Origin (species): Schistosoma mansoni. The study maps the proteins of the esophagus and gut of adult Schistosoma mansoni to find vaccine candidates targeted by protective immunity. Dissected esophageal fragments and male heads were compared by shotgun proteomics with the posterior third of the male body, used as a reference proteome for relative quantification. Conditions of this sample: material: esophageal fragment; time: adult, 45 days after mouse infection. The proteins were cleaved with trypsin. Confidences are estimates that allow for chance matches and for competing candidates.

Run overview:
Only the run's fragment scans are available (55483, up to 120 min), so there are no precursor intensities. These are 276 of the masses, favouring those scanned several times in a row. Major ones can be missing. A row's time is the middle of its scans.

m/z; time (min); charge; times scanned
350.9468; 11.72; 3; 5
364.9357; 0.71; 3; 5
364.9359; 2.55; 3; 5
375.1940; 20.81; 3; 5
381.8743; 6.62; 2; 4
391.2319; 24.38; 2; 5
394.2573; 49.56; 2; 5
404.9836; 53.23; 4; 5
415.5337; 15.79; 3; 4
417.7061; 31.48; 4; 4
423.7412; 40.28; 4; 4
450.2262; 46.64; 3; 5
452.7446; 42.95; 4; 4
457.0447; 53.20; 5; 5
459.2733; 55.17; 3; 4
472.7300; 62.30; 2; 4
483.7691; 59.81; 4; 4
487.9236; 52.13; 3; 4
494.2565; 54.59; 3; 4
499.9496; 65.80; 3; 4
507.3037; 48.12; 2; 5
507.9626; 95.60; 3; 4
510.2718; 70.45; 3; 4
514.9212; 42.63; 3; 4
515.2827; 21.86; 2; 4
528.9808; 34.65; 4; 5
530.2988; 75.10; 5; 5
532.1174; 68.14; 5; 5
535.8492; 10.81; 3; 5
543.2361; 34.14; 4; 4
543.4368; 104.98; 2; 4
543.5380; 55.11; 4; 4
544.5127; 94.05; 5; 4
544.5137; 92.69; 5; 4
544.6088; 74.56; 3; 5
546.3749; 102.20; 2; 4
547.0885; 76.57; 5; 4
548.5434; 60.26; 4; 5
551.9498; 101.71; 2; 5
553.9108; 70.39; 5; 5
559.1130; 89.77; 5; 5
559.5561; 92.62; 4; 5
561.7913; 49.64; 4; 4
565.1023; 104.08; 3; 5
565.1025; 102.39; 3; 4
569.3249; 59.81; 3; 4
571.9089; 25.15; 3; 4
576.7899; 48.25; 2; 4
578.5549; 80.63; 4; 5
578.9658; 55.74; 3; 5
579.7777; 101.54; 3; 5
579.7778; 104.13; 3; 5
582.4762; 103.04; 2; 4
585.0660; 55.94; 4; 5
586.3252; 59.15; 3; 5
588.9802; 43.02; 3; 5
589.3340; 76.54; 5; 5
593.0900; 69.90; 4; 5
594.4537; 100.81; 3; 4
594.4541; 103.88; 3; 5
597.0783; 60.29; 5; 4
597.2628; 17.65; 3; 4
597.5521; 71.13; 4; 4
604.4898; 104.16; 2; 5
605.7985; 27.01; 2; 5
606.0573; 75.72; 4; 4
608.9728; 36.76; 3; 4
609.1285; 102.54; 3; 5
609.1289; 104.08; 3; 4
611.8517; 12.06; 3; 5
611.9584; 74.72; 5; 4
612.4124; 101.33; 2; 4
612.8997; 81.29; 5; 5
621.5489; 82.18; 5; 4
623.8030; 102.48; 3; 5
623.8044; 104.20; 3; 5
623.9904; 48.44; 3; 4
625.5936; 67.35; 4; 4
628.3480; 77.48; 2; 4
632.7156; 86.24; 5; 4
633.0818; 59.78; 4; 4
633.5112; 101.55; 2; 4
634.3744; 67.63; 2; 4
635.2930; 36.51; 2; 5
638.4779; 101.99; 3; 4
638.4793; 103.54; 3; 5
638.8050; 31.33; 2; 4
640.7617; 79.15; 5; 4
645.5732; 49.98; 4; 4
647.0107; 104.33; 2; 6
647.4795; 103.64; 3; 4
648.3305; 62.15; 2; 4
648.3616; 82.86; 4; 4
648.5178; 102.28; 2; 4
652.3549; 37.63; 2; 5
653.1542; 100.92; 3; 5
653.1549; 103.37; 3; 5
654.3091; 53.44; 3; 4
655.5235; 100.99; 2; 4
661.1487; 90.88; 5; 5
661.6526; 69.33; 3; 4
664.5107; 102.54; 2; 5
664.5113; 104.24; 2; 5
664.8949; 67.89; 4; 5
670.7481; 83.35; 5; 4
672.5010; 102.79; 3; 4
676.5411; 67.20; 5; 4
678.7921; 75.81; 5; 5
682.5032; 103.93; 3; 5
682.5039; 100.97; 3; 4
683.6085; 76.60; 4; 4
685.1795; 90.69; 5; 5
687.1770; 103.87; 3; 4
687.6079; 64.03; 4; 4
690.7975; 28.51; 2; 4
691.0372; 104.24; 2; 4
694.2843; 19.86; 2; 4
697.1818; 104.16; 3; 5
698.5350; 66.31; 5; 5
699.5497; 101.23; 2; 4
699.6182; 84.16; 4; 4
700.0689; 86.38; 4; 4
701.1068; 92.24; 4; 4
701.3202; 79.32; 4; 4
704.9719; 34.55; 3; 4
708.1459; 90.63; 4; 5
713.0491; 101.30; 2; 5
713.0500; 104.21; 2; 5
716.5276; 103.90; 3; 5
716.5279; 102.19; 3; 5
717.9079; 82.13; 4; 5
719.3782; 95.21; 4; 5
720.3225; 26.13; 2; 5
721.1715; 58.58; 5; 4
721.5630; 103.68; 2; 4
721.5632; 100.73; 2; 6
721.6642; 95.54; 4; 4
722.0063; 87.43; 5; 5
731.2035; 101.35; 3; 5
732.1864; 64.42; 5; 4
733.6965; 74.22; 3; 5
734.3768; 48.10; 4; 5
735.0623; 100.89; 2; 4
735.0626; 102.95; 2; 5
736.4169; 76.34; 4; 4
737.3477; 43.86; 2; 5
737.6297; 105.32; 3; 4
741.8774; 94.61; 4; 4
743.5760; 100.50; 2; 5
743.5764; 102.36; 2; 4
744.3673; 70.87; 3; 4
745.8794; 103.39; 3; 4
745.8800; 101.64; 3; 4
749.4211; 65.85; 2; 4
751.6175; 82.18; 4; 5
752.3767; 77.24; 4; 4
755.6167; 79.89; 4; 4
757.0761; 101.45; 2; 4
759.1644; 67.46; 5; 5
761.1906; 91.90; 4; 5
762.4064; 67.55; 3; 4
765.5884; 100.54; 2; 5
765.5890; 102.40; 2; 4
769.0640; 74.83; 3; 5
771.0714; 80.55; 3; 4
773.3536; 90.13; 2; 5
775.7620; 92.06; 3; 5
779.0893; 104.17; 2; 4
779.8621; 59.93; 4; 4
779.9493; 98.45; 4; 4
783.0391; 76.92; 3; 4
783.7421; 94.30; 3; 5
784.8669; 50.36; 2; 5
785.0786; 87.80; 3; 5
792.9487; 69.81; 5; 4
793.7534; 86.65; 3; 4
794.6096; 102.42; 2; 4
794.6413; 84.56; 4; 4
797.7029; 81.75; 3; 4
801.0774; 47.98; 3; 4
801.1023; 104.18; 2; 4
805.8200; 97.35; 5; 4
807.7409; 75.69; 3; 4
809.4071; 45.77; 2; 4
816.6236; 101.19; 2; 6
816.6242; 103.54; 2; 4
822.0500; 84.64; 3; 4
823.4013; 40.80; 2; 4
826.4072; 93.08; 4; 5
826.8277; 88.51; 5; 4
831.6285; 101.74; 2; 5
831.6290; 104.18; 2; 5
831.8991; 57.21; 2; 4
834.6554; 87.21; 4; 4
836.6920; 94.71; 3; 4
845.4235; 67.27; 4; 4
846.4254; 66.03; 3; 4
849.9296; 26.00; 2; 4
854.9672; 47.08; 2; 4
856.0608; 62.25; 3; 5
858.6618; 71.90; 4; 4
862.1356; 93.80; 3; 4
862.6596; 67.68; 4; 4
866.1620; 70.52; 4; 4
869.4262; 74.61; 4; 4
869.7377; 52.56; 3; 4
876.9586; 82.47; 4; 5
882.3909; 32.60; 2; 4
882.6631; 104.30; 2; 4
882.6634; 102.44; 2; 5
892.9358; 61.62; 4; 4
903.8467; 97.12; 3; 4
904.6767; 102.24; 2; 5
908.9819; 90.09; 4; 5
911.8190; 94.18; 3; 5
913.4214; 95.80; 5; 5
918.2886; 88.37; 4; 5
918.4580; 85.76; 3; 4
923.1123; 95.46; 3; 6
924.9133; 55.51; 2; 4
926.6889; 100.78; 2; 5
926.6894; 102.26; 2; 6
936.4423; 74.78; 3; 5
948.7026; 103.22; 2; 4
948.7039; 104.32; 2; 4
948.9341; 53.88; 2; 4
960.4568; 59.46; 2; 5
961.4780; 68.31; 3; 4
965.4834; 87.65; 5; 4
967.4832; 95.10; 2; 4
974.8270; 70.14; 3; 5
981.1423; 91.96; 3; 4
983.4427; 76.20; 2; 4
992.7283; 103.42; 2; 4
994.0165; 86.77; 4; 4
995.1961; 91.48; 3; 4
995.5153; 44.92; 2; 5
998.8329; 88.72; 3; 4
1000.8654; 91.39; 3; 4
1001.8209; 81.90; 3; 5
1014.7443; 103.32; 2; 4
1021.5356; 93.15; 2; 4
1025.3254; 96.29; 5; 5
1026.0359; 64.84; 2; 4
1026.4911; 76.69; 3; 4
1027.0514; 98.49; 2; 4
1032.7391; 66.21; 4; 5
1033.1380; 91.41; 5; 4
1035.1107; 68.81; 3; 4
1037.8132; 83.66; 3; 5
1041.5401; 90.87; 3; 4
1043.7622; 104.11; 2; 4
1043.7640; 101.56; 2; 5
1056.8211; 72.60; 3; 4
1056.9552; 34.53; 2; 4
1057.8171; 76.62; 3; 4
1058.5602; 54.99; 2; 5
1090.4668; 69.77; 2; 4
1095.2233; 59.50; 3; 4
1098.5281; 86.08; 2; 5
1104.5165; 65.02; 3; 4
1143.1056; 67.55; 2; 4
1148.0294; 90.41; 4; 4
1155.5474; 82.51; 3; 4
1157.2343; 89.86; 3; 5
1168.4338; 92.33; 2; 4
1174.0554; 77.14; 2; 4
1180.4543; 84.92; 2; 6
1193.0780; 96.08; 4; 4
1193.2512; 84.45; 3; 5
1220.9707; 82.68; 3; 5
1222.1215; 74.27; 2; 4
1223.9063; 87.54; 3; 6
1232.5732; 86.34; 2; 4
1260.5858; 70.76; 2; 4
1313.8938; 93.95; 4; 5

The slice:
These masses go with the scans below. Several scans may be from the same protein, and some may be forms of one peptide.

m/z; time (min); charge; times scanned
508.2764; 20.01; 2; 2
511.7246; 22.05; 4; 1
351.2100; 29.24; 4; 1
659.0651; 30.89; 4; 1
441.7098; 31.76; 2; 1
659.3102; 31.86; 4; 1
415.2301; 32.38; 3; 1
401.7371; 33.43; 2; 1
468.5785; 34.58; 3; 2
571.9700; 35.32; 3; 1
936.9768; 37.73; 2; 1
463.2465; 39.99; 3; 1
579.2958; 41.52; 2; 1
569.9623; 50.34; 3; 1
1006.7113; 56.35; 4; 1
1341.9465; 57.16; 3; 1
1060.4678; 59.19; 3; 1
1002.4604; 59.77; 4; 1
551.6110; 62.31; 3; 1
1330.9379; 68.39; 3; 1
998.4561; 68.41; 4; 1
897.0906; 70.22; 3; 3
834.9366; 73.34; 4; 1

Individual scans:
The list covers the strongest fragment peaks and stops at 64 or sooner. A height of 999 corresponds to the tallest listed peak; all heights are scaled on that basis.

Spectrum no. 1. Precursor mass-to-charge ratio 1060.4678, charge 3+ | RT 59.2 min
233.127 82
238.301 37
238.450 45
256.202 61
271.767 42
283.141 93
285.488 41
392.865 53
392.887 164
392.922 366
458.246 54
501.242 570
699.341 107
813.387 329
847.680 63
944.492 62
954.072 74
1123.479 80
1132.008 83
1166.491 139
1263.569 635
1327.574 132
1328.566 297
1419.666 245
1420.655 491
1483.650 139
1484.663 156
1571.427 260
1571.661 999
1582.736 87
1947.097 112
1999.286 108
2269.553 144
Peptide candidates:
- NAPYGGAGGGGSGYMGSGVVGVGFYM[+15.9949]GGPTPNDR 0.90
From: Putative p30 dbc protein (G4VSY1)
Labelled peaks: {"b3": 283.141, "y4": 501.242, "y6": 699.341, "y8": 813.387, "y10": 1123.479, "b14": 1166.491, "y12-CH4SO": 1263.569, "y12": 1327.574, "y14-CH4SO": 1419.666, "y14": 1483.650, "y14 M+1": 1484.663, "y15": 1582.736}

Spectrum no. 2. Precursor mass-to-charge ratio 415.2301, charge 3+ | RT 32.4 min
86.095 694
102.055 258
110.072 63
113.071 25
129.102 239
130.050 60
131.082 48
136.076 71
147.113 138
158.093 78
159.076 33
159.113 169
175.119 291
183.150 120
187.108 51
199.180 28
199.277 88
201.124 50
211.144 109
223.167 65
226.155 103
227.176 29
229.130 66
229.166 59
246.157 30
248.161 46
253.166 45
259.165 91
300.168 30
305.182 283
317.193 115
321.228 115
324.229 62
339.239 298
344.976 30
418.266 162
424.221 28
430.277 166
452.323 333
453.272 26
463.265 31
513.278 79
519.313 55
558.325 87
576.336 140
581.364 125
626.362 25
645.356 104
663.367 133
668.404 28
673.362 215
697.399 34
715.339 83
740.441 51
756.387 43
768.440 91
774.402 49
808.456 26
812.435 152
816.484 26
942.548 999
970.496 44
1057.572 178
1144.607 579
Peptide candidates:
- VSDLRNELAAR 0.99
From: Putative p30 dbc protein (G4VSY1)
Labelled peaks: {"immonium L/I": 86.095, "immonium E": 102.055, "y1-NH3": 158.093, "a2": 159.113, "y1": 175.119, "b2": 187.108, "y2-NH3": 229.130, "y2": 246.157, "y3-NH3": 300.168, "y3": 317.193, "y4": 430.277, "y8-NH3++": 463.265, "int. LRNE": 513.278, "y6": 673.362, "y7-NH3": 812.435, "y8": 942.548, "y9": 1057.572, "y10": 1144.607}

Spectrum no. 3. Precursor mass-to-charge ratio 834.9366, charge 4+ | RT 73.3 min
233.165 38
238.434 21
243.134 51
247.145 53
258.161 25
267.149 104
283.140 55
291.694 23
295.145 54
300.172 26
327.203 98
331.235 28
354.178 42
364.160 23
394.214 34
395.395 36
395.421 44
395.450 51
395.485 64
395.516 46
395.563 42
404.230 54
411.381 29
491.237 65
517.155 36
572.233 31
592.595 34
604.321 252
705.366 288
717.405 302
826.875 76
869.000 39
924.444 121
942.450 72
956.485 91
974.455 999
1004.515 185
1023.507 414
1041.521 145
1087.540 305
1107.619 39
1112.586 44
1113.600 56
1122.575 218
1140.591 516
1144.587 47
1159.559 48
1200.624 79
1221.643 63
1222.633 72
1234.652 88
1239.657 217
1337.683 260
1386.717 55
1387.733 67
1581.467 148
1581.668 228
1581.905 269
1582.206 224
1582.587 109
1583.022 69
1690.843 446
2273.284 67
Peptide candidates:
- EITSERPEVVVFFIPNAAHLIPSEEQWAK 0.90
From: Putative p30 dbc protein (G4VSY1)
Labelled peaks: {"b2": 243.134, "int. VF": 247.145, "int. FF-CO": 267.149, "int. PNA": 283.140, "int. FF": 295.145, "int. PNAA": 354.178, "int. VFF": 394.214, "y3": 404.230, "int. PNAAH": 491.237, "int. PNAAHL": 604.321, "b8-H2O": 924.444, "b8": 942.450, "b17-NH3++": 956.485, "y8": 974.455, "b9-H2O": 1023.507, "b9": 1041.521, "y9": 1087.540, "a10": 1112.586, "b10-H2O": 1122.575, "b10": 1140.591, "y10": 1200.624, "b11-H2O": 1221.643, "b11-NH3": 1222.633, "b11": 1239.657, "y11": 1337.683, "b12": 1386.717, "y15": 1690.843}

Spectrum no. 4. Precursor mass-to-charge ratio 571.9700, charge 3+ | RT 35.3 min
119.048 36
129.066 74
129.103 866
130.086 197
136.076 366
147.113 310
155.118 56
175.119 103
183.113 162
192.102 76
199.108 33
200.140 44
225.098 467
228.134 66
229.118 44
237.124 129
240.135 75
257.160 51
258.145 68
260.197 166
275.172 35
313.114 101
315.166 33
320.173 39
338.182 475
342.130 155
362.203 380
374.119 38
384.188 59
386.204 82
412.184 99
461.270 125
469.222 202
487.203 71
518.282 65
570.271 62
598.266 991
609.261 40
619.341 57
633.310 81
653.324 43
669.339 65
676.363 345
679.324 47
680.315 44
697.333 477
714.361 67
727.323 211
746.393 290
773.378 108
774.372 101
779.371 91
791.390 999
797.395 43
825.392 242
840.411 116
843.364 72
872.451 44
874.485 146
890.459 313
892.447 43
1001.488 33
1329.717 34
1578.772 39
Peptide candidates:
- KADAPEDIKIDEEIK 0.99
From: Putative p30 dbc protein (G4VSY1)
Labelled peaks: {"y1-H2O": 129.103, "y1-NH3": 130.086, "y1": 147.113, "b2-NH3": 183.113, "b2": 200.140, "y2": 260.197, "b3": 315.166, "b4": 386.204, "y4": 518.282, "y5": 633.310, "b7": 727.323, "y6": 746.393, "b8": 840.411, "y7": 874.485}

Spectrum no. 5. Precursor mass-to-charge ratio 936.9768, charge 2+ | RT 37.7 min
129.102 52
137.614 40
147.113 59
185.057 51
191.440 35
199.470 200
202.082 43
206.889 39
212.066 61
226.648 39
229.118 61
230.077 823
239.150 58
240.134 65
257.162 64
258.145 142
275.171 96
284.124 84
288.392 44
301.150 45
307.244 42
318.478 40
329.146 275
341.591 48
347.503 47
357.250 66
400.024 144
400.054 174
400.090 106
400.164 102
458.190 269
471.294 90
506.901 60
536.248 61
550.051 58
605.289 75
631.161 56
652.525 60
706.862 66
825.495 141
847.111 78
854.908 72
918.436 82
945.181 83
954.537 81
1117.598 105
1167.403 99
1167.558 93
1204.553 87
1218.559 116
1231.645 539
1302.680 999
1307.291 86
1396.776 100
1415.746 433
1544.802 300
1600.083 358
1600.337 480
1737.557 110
Peptide candidates:
- DNVELANYERPTPVQK 0.99
From: RNA helicase (G4LVC7)
Labelled peaks: {"y1-H2O": 129.102, "y1": 147.113, "a2": 202.082, "b2-H2O": 212.066, "int. VE": 229.118, "b2": 230.077, "y2-H2O": 257.162, "y2-NH3": 258.145, "y2": 275.171, "a3": 301.150, "b3": 329.146, "b4": 458.190, "y4": 471.294, "y7": 825.495, "y8": 954.537, "y9": 1117.598, "b10": 1204.553, "y10": 1231.645, "y11": 1302.680, "y13": 1544.802}

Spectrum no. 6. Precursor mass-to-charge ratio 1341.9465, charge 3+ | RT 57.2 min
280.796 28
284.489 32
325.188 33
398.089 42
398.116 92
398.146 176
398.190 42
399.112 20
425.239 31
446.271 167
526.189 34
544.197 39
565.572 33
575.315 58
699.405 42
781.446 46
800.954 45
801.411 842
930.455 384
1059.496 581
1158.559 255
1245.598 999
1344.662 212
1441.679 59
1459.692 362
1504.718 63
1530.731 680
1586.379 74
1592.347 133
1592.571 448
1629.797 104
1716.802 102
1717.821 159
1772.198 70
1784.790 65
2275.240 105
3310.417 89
Peptide candidates:
- QLTVEKVEDESM[+15.9949]VEQQDGDMSVADVSVEEPEESIAR 0.80
- QLTVEKVEDESMVEQQDGDM[+15.9949]SVADVSVEEPEESIAR 0.10
The doubt is over which residue is modified.
From: Putative p30 dbc protein (G4VSY1)
Labelled peaks (top candidate): {"b3-H2O": 325.188, "b4-NH3": 425.239, "y4": 446.271, "y5": 575.315, "b6": 699.405, "b7-NH3": 781.446, "y7": 801.411, "y8": 930.455, "y9": 1059.496, "y10": 1158.559, "y11": 1245.598, "y12": 1344.662, "y13-H2O": 1441.679, "y13": 1459.692, "b13": 1504.718, "y14": 1530.731, "y15": 1629.797}

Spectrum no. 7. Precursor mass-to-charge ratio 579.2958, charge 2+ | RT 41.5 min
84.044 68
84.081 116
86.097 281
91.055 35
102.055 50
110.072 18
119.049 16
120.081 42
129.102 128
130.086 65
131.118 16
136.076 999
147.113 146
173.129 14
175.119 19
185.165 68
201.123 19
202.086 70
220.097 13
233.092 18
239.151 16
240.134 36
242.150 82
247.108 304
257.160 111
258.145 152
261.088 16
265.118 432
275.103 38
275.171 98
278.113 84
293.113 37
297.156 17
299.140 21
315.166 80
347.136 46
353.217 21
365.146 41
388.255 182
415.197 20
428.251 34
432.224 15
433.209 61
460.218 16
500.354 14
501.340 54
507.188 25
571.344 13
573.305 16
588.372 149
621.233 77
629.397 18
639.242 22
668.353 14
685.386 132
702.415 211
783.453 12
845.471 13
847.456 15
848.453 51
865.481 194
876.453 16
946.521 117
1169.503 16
Peptide candidates:
- EYYNSILQK 0.99
From: Putative p30 dbc protein (G4VSY1)
Labelled peaks: {"immonium E-H2O": 84.044, "immonium K-NH3": 84.081, "immonium L/I": 86.097, "a1": 102.055, "y1-H2O": 129.102, "y1-NH3": 130.086, "immonium Y": 136.076, "y1": 147.113, "int. SI-CO": 173.129, "int. SI": 201.123, "int. LQ": 242.150, "y2-H2O": 257.160, "y2-NH3": 258.145, "a2": 265.118, "b2-H2O": 275.103, "y2": 275.171, "int. YN": 278.113, "b2": 293.113, "int. NSI-H2O": 297.156, "int. NSI": 315.166, "int. YNS-H2O": 347.136, "int. YNS": 365.146, "y3": 388.255, "int. NSIL": 428.251, "y4": 501.340, "y5-NH3": 571.344, "y5": 588.372, "b5-H2O": 639.242, "y6-NH3": 685.386, "y6": 702.415, "y7-NH3": 848.453, "y7": 865.481}

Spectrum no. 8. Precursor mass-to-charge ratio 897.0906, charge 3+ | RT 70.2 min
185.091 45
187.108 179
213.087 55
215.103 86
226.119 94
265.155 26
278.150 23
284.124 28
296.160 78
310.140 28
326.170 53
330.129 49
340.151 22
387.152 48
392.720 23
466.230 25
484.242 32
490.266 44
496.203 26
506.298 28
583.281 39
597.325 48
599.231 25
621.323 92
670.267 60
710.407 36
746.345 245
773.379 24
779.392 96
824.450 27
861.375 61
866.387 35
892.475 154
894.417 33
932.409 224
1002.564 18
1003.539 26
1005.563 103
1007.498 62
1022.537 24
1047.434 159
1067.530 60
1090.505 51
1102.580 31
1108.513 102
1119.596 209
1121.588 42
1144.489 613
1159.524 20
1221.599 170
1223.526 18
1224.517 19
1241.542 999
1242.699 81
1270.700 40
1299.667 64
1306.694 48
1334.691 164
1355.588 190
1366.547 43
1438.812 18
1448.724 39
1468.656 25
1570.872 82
Peptide candidates:
- DVDPPTPLDSALLNPPDADYSYSAR 0.99
From: Putative p30 dbc protein (G4VSY1)
Labelled peaks: {"int. DP-CO": 185.091, "a2": 187.108, "int. DP": 213.087, "b2": 215.103, "int. PPT-H2O": 278.150, "int. PDA": 284.124, "int. PPT": 296.160, "int. DPP": 310.140, "int. PLD": 326.170, "b3": 330.129, "int. PLDSA": 484.242, "int. PPDAD": 496.203, "int. PPTPL": 506.298, "y5": 583.281, "int. PLDSAL": 597.325, "int. PPTPLD": 621.323, "y6": 746.345, "y7": 861.375, "y8": 932.409, "y9": 1047.434, "b11-H2O": 1090.505, "b11": 1108.513, "y10": 1144.489, "b12": 1221.599, "y11-H2O": 1223.526, "y11-NH3": 1224.517, "y11": 1241.542, "a13": 1306.694, "b13": 1334.691, "y12": 1355.588, "b14": 1448.724, "y13": 1468.656}
Likely interfering peptide: YM[+15.9949]RPLLYNPGIPVPSSDPDAPQFV/3 at m/z 897.12, with y2 265.155, y4 490.266, y7 773.379, b8 1067.530, y11 1159.524

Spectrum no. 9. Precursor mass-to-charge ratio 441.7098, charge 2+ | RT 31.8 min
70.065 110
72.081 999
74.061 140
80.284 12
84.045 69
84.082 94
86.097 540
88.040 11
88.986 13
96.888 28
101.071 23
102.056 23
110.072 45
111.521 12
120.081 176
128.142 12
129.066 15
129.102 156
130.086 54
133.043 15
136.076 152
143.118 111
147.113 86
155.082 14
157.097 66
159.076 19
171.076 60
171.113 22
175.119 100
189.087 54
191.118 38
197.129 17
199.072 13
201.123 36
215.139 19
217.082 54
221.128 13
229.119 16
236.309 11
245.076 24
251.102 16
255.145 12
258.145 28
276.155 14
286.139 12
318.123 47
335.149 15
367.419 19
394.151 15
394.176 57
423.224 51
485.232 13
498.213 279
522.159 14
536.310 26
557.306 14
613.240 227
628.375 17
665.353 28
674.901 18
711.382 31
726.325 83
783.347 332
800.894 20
Peptide candidates:
- VGLDYC[+57.0215]R 0.99
From: RNA helicase (G4LVC7)
Labelled peaks: {"immonium V": 72.081, "immonium L/I": 86.097, "immonium D": 88.040, "a2": 129.102, "immonium C(cam)": 133.043, "immonium Y": 136.076, "int. GL-CO": 143.118, "b2": 157.097, "int. GL": 171.113, "y1": 175.119, "int. LD-CO": 201.123, "int. LD": 229.119, "int. GLD": 286.139, "y2-NH3": 318.123, "y2": 335.149, "y3": 498.213, "y4": 613.240, "y5": 726.325, "y6": 783.347}

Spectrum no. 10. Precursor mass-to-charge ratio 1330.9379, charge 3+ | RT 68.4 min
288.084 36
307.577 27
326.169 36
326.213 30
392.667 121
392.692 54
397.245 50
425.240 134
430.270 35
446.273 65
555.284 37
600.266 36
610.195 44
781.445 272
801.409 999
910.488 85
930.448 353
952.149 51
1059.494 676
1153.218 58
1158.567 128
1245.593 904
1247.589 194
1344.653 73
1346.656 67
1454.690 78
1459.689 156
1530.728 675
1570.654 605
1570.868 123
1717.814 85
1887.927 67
Peptide candidates:
- [-17.0265]-QLTVEKVEDESMVEQQDGDMSVADVSVEEPEESIAR 0.90
From: Putative p30 dbc protein (G4VSY1)
Labelled peaks: {"int. DGD": 288.084, "b3": 326.169, "y7-NH3++": 392.692, "a4": 397.245, "b4": 425.240, "y4": 446.273, "b7": 781.445, "y7": 801.409, "b8": 910.488, "y8": 930.448, "y9": 1059.494, "y10": 1158.567, "y11": 1245.593, "y12": 1344.653, "y13": 1459.689, "y14": 1530.728}

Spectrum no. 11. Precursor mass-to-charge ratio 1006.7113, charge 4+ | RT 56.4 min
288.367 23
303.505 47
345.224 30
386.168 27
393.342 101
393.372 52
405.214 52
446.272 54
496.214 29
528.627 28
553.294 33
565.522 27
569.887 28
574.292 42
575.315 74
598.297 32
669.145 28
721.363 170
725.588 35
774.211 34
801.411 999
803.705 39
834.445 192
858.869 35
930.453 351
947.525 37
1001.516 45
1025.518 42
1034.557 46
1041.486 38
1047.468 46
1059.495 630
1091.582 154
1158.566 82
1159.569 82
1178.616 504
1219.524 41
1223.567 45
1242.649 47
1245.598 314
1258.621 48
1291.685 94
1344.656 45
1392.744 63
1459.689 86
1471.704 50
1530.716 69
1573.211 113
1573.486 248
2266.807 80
Relative to scan 10, this peptide measures about 33.02 Da heavier. Recurring here: that scan's y7, y8, y9, y10, y11, y12, y13 and y14.
Peptide candidates:
- QLTVEKVEDESMVEQQDGDM[+15.9949]SVADVSVEEPEESIAR 0.65
- QLTVEKVEDESM[+15.9949]VEQQDGDMSVADVSVEEPEESIAR 0.25
The doubt is over which residue is modified.
From: Putative p30 dbc protein (G4VSY1)
Labelled peaks (top candidate): {"int. EQQ": 386.168, "y4": 446.272, "b5-H2O": 553.294, "y5": 575.315, "y7": 801.411, "y8": 930.453, "b9-NH3": 1025.518, "y9-H2O": 1041.486, "y9": 1059.495, "y10": 1158.566, "y10 M+1": 1159.569, "y11": 1245.598, "b11": 1258.621, "y12": 1344.656, "y13": 1459.689, "b13-NH3": 1471.704, "y14": 1530.716}

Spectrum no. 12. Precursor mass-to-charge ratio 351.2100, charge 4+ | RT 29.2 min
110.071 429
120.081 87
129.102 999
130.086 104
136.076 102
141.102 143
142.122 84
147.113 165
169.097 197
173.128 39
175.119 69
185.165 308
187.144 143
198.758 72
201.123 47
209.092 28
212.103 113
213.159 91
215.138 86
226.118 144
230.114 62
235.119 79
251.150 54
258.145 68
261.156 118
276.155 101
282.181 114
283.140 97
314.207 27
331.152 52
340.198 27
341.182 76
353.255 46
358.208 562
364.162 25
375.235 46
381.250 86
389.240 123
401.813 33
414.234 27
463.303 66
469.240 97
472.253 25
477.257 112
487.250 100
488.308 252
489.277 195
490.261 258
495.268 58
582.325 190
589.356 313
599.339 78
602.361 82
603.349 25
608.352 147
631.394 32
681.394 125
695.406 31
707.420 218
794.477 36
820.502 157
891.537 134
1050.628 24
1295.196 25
Peptide candidates:
- LGDKPAIVIHPNK 0.99
From: Putative p30 dbc protein (G4VSY1)
Labelled peaks: {"immonium H": 110.071, "y1-H2O": 129.102, "y1-NH3": 130.086, "y1": 147.113, "a3": 258.145, "y2": 261.156, "int. PAI": 282.181, "y3-H2O": 340.198, "y3-NH3": 341.182, "y3": 358.208, "int. PAIV": 381.250, "b4": 414.234, "int. IVIH": 463.303, "y4-H2O": 477.257, "y4": 495.268, "b6": 582.325, "y5": 608.352, "int. PAIVIH": 631.394, "b7": 695.406, "y6": 707.420, "b8": 794.477, "y7": 820.502, "y8": 891.537}

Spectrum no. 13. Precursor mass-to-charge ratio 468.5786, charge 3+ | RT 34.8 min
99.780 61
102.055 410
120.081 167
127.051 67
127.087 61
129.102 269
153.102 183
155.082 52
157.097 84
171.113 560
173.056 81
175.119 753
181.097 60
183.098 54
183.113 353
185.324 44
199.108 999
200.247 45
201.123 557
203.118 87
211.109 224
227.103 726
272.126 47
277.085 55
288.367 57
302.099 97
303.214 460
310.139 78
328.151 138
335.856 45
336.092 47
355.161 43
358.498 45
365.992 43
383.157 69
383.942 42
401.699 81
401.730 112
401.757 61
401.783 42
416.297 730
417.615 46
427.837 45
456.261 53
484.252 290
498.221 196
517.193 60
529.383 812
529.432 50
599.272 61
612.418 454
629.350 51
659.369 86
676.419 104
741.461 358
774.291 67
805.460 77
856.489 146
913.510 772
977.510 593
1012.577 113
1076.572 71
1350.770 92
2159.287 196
Peptide candidates:
- TPEVGDEM[+15.9949]LLKR 0.99
From: Uncharacterized protein (A0A3Q0KJH5)
Labelled peaks: {"immonium E": 102.055, "int. VG-CO": 129.102, "int. VG": 157.097, "a2": 171.113, "int. GD": 173.056, "y1": 175.119, "b2-H2O": 181.097, "b2": 199.108, "int. PE": 227.103, "int. VGD": 272.126, "int. EM[+15.9949]": 277.085, "int. GDE": 302.099, "y2": 303.214, "b3-H2O": 310.139, "b3": 328.151, "y3": 416.297, "int. PEVGD": 498.221, "y4": 529.383, "b6": 599.272, "y5-CH4SO": 612.418, "y5": 676.419, "y6-CH4SO": 741.461, "y6": 805.460, "y7-CH4SO": 856.489, "y8-CH4SO": 913.510, "y8": 977.510, "y9-CH4SO": 1012.577, "y9": 1076.572}

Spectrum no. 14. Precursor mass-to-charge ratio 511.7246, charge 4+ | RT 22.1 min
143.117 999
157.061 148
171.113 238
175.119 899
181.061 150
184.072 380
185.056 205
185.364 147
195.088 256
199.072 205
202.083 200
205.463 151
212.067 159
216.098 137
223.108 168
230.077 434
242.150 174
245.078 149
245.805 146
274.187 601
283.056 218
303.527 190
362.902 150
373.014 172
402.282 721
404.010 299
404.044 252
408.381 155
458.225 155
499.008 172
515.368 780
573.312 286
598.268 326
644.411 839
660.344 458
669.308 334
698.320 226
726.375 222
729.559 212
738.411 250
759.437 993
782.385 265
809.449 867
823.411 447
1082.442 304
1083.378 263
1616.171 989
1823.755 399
Peptide candidates:
- NDSQNGHC[+57.0215]DEQDEIKVR 0.90
From: Putative p30 dbc protein (G4VSY1)
Labelled peaks: {"y1": 175.119, "a2": 202.083, "b2-H2O": 212.067, "b2": 230.077, "y2": 274.187, "y3": 402.282, "y4": 515.368, "y5": 644.411, "y6": 759.437}

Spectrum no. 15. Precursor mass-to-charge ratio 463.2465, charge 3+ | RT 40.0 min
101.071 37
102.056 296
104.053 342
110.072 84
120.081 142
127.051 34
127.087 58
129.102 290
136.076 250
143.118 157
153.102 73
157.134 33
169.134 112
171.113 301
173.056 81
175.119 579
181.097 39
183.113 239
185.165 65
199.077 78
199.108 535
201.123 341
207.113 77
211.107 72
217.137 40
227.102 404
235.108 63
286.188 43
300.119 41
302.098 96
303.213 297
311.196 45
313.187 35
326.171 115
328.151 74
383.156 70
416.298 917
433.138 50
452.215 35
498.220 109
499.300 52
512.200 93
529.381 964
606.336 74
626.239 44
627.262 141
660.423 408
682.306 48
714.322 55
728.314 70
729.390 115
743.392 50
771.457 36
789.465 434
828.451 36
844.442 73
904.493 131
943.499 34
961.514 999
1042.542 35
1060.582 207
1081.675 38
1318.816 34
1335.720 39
Against scan 13, the neutral mass is about 16.00 Da lighter. Recurring here: that scan's b2, b3, y1, y2, y3 and y4. Shifted by that mass: scan 13's y5 to 660.423, y6 to 789.465, y8 to 961.514, y9 to 1060.582.
Peptide candidates:
- TPEVGDEMLLKR 0.99
From: Uncharacterized protein (A0A3Q0KJH5)
Labelled peaks: {"immonium E": 102.056, "immonium M": 104.053, "a2": 171.113, "int. GD": 173.056, "y1": 175.119, "b2-H2O": 181.097, "b2": 199.108, "int. PE": 227.102, "y2-NH3": 286.188, "int. GDE": 302.098, "y2": 303.213, "int. PEV": 326.171, "b3": 328.151, "y3": 416.298, "int. GDEM": 433.138, "int. PEVGD": 498.220, "y4": 529.381, "int. PEVGDE": 627.262, "y5": 660.423, "b7": 728.314, "y6-H2O": 771.457, "y6": 789.465, "y7": 904.493, "y8-H2O": 943.499, "y8": 961.514, "y9": 1060.582}

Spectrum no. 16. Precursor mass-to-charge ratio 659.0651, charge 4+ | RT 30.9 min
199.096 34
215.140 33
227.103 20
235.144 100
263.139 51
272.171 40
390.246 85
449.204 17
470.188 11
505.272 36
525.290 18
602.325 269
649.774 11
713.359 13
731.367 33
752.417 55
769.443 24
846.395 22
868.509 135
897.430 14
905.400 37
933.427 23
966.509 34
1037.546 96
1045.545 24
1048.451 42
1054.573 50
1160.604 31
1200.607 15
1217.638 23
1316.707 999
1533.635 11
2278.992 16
Peptide candidates:
- EIKPEQDGKLENGFDSDEPDSKR 0.90
From: Putative p30 dbc protein (G4VSY1)
Labelled peaks: {"a2": 215.140, "y3": 390.246, "int. PEQD": 470.188, "y4": 505.272, "y5": 602.325, "y6-H2O": 713.359, "y6": 731.367, "y7": 846.395, "b8": 897.430, "y8": 933.427, "y9": 1048.451}

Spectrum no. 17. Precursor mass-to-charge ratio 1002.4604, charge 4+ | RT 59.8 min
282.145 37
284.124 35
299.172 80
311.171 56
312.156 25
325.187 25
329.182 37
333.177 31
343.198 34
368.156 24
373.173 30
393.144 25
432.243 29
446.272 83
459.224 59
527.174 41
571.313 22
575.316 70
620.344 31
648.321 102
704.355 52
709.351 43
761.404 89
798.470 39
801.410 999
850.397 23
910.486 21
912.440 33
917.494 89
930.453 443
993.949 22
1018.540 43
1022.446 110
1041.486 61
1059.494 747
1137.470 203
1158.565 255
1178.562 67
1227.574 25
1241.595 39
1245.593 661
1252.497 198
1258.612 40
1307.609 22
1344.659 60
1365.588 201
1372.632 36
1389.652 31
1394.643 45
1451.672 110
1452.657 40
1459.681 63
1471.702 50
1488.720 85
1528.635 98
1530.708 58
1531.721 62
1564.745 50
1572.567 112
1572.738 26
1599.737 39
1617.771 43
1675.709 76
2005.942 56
Relative to scan 10, the neutral mass is about 16.02 Da heavier. Shared peaks include scan 10's y4, y7, y8, y9, y10, y11, y12 and y13.
Peptide candidates:
- [-17.0265]-QLTVEKVEDESMVEQQDGDM[+15.9949]SVADVSVEEPEESIAR 0.85
From: Putative p30 dbc protein (G4VSY1)
Labelled peaks: {"b6-NH3++": 333.177, "int. SVAD": 373.173, "y4": 446.272, "y5": 575.316, "y6": 704.355, "y7": 801.410, "y16-NH3++": 850.397, "b8": 910.486, "y8-H2O": 912.440, "y8": 930.453, "y9-H2O": 1041.486, "y9": 1059.494, "b20-NH3++": 1137.470, "y10": 1158.565, "y11-H2O": 1227.574, "b11": 1241.595, "y11": 1245.593, "y12": 1344.659, "b12": 1372.632, "y13": 1459.681, "b13": 1471.702}

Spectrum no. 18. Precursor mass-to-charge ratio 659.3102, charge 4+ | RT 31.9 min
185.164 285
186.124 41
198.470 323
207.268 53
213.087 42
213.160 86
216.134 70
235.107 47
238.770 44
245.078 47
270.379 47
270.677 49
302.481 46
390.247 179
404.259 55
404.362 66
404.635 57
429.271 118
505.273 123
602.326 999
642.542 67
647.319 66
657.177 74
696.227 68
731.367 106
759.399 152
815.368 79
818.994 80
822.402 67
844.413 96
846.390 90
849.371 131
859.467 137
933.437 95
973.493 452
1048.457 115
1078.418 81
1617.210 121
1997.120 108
Against scan 16, this peptide measures about 0.98 Da heavier. Shared peaks include that scan's y3, y4, y5, y6, y7, y8 and y9.
Peptide candidates:
- EIKPEQDGKLEN[+0.9840]GFDSDEPDSKR 0.85
From: Putative p30 dbc protein (G4VSY1)
Labelled peaks: {"y3": 390.247, "y4": 505.273, "y5": 602.326, "y6": 731.367, "b7-H2O": 822.402, "y7": 846.390, "y8": 933.437, "y9": 1048.457}

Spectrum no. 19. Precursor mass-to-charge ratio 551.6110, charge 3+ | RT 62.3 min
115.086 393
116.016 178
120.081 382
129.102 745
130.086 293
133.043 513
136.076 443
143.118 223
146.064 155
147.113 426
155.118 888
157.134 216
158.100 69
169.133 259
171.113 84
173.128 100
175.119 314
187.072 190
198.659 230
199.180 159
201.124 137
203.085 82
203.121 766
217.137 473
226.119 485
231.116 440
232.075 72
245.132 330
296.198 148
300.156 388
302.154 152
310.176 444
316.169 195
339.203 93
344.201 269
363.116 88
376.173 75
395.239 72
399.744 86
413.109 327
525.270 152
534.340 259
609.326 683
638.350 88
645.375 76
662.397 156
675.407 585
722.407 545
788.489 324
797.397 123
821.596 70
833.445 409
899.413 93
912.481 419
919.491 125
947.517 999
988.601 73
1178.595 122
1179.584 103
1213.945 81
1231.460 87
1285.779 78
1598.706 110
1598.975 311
Peptide candidates:
- VMLMAC[+57.0215]PQLGELYK 0.99
From: Putative p30 dbc protein (G4VSY1)
Labelled peaks: {"y1-H2O": 129.102, "y1-NH3": 130.086, "immonium C(cam)": 133.043, "immonium Y": 136.076, "y1": 147.113, "a2": 203.121, "b2": 231.116, "int. LGE": 300.156, "y2": 310.176, "int. LMA": 316.169, "int. PQL": 339.203, "b3": 344.201, "int. MAC[+57.0215]": 363.116, "int. MLM": 376.173, "int. PQLGE": 525.270, "y5": 609.326, "int. PQLGEL": 638.350, "y6": 722.407, "y7-NH3": 833.445, "y8": 947.517, "y10": 1178.595}

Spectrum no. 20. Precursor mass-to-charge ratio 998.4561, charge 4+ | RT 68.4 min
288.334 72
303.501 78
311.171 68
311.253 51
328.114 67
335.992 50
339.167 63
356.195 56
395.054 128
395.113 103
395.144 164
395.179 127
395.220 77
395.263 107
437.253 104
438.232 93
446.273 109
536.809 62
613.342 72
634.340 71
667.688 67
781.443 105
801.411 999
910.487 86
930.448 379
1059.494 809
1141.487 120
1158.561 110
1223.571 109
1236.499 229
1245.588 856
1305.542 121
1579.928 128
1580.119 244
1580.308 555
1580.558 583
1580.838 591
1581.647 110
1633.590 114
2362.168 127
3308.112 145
Same neutral mass as scan 10, in a different charge state and at about the same time. Recurring here: that scan's b7, b8, y4, y7, y8, y9, y10 and y11.
Peptide candidates:
- [-17.0265]-QLTVEKVEDESMVEQQDGDMSVADVSVEEPEESIAR 0.60
From: Putative p30 dbc protein (G4VSY1), if the peptide is right
Labelled peaks: {"y4": 446.273, "b7": 781.443, "y7": 801.411, "b8": 910.487, "y8": 930.448, "y9": 1059.494, "y10": 1158.561, "b11-H2O": 1223.571, "y11": 1245.588}

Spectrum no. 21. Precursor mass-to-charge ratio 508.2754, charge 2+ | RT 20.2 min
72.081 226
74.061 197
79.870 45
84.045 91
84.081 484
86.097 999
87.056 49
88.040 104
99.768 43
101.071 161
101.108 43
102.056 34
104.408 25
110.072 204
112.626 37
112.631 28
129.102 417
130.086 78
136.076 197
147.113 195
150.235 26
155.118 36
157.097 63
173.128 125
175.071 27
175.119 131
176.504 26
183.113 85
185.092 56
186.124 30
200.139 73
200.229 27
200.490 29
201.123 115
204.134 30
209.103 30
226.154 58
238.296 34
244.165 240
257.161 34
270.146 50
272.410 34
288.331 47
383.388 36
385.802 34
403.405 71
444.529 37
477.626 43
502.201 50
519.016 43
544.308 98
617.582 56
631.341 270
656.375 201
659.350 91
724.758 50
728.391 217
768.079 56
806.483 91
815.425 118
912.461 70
Peptide candidates:
- ISSPSATQPK 0.99
From: Putative p30 dbc protein (G4VSY1)
Labelled peaks: {"immonium T": 74.061, "immonium Q-NH3": 84.045, "immonium K-NH3": 84.081, "immonium L/I": 86.097, "immonium Q": 101.071, "immonium K": 101.108, "y1-H2O": 129.102, "y1-NH3": 130.086, "y1": 147.113, "a2": 173.128, "b2-H2O": 183.113, "b2": 201.123, "y2-H2O": 226.154, "y2": 244.165, "b3-H2O": 270.146, "y5": 544.308, "y6": 631.341, "y7": 728.391, "y8": 815.425}

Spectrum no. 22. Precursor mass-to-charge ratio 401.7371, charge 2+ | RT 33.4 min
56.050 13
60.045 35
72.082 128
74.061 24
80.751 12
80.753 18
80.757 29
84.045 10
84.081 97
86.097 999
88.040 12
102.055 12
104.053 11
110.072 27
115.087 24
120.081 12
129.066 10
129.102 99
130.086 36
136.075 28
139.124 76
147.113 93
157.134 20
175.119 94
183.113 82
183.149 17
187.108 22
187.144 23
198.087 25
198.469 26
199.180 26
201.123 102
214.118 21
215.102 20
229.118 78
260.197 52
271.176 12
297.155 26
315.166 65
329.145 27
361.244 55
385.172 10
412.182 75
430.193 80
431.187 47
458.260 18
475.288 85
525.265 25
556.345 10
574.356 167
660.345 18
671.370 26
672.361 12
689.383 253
Peptide candidates:
- LDVNTLK 0.99
From: Putative p30 dbc protein (G4VSY1)
Labelled peaks: {"immonium V": 72.082, "immonium T": 74.061, "immonium K-NH3": 84.081, "immonium L/I": 86.097, "immonium D": 88.040, "y1-H2O": 129.102, "y1-NH3": 130.086, "y1": 147.113, "int. DV-CO": 187.108, "a2": 201.123, "int. VN": 214.118, "int. DV": 215.102, "b2": 229.118, "y2": 260.197, "int. VNT-H2O": 297.155, "int. VNT": 315.166, "int. DVN": 329.145, "y3": 361.244, "int. DVNT": 430.193, "y4-NH3": 458.260, "y4": 475.288, "b5-H2O": 525.265, "y5-H2O": 556.345, "y5": 574.356, "y6-H2O": 671.370, "y6-NH3": 672.361, "y6": 689.383}

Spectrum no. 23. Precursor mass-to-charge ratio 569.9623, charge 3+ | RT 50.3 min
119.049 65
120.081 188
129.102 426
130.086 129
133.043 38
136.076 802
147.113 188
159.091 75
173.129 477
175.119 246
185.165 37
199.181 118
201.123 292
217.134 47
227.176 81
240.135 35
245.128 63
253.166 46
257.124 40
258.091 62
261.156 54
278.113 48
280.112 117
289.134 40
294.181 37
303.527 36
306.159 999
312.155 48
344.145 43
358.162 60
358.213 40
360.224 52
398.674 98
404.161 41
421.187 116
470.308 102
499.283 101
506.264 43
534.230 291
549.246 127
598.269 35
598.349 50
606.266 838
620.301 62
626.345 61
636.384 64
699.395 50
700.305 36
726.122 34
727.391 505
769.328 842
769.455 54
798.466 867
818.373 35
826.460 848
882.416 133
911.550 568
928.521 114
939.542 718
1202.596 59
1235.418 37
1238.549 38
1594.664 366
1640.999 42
Peptide candidates:
- SLIRPC[+57.0215]VLYGGADMR 0.99
From: RNA helicase (G4LVC7)
Labelled peaks: {"immonium C(cam)": 133.043, "immonium Y": 136.076, "a2": 173.129, "y1": 175.119, "int. LI-CO": 199.181, "b2": 201.123, "int. LI": 227.176, "int. PC[+57.0215]": 258.091, "int. YGG": 278.113, "y2-NH3": 289.134, "y2": 306.159, "y3-NH3": 404.161, "y3": 421.187, "b4": 470.308, "y5": 549.246, "y6": 606.266, "a6": 699.395, "b6": 727.391, "y7": 769.328, "a7": 798.466, "b7": 826.460, "y8": 882.416, "a8": 911.550, "b8": 939.542}

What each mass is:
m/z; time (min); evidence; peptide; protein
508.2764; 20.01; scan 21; ISSPSATQPK; Putative p30 dbc protein (G4VSY1)
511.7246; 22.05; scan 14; NDSQNGHC[+57.0215]DEQDEIKVR; Putative p30 dbc protein (G4VSY1)
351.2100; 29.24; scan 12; LGDKPAIVIHPNK; Putative p30 dbc protein (G4VSY1)
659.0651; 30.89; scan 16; EIKPEQDGKLENGFDSDEPDSKR; Putative p30 dbc protein (G4VSY1)
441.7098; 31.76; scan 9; VGLDYC[+57.0215]R; RNA helicase (G4LVC7)
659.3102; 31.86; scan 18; EIKPEQDGKLEN[+0.9840]GFDSDEPDSKR; Putative p30 dbc protein (G4VSY1)
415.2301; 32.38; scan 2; VSDLRNELAAR; Putative p30 dbc protein (G4VSY1)
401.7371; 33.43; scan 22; LDVNTLK; Putative p30 dbc protein (G4VSY1)
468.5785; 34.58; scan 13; TPEVGDEM[+15.9949]LLKR; Uncharacterized protein (A0A3Q0KJH5)
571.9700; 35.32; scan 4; KADAPEDIKIDEEIK; Putative p30 dbc protein (G4VSY1)
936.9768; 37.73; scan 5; DNVELANYERPTPVQK; RNA helicase (G4LVC7)
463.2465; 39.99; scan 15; TPEVGDEMLLKR; Uncharacterized protein (A0A3Q0KJH5)
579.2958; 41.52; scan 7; EYYNSILQK; Putative p30 dbc protein (G4VSY1)
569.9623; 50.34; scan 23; SLIRPC[+57.0215]VLYGGADMR; RNA helicase (G4LVC7)
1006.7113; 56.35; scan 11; QLTVEKVEDESMVEQQDGDM[+15.9949]SVADVSVEEPEESIAR (site uncertain); Putative p30 dbc protein (G4VSY1)
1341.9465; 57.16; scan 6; QLTVEKVEDESM[+15.9949]VEQQDGDMSVADVSVEEPEESIAR (site uncertain); Putative p30 dbc protein (G4VSY1)
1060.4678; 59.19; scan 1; NAPYGGAGGGGSGYMGSGVVGVGFYM[+15.9949]GGPTPNDR; Putative p30 dbc protein (G4VSY1)
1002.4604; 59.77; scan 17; [-17.0265]-QLTVEKVEDESMVEQQDGDM[+15.9949]SVADVSVEEPEESIAR; Putative p30 dbc protein (G4VSY1)
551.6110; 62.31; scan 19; VMLMAC[+57.0215]PQLGELYK; Putative p30 dbc protein (G4VSY1)
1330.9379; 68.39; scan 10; [-17.0265]-QLTVEKVEDESMVEQQDGDMSVADVSVEEPEESIAR; Putative p30 dbc protein (G4VSY1)
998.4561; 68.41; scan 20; [-17.0265]-QLTVEKVEDESMVEQQDGDMSVADVSVEEPEESIAR (uncertain); Putative p30 dbc protein (G4VSY1), if the peptide is right
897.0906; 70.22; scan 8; DVDPPTPLDSALLNPPDADYSYSAR; Putative p30 dbc protein (G4VSY1)
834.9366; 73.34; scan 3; EITSERPEVVVFFIPNAAHLIPSEEQWAK; Putative p30 dbc protein (G4VSY1)

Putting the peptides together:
- Scans 1, 2, 3, 4, 6, 7, 8, 10, 11, 12, 14, 16, 17, 18, 19, 21 and 22: 13 peptides of Putative p30 dbc protein (G4VSY1). These scans cover residues 8-41, 176-214, 319-347, 350-394, 405-422, 446-460, 468-477, 497-509, 571-593 and 596-612 of its 880 residues. Scan 20 may belong here too.
- Scans 5, 9 and 23: 3 peptides of RNA helicase (G4LVC7). These scans cover residues 186-201, 283-297 and 326-332 of its 637 residues.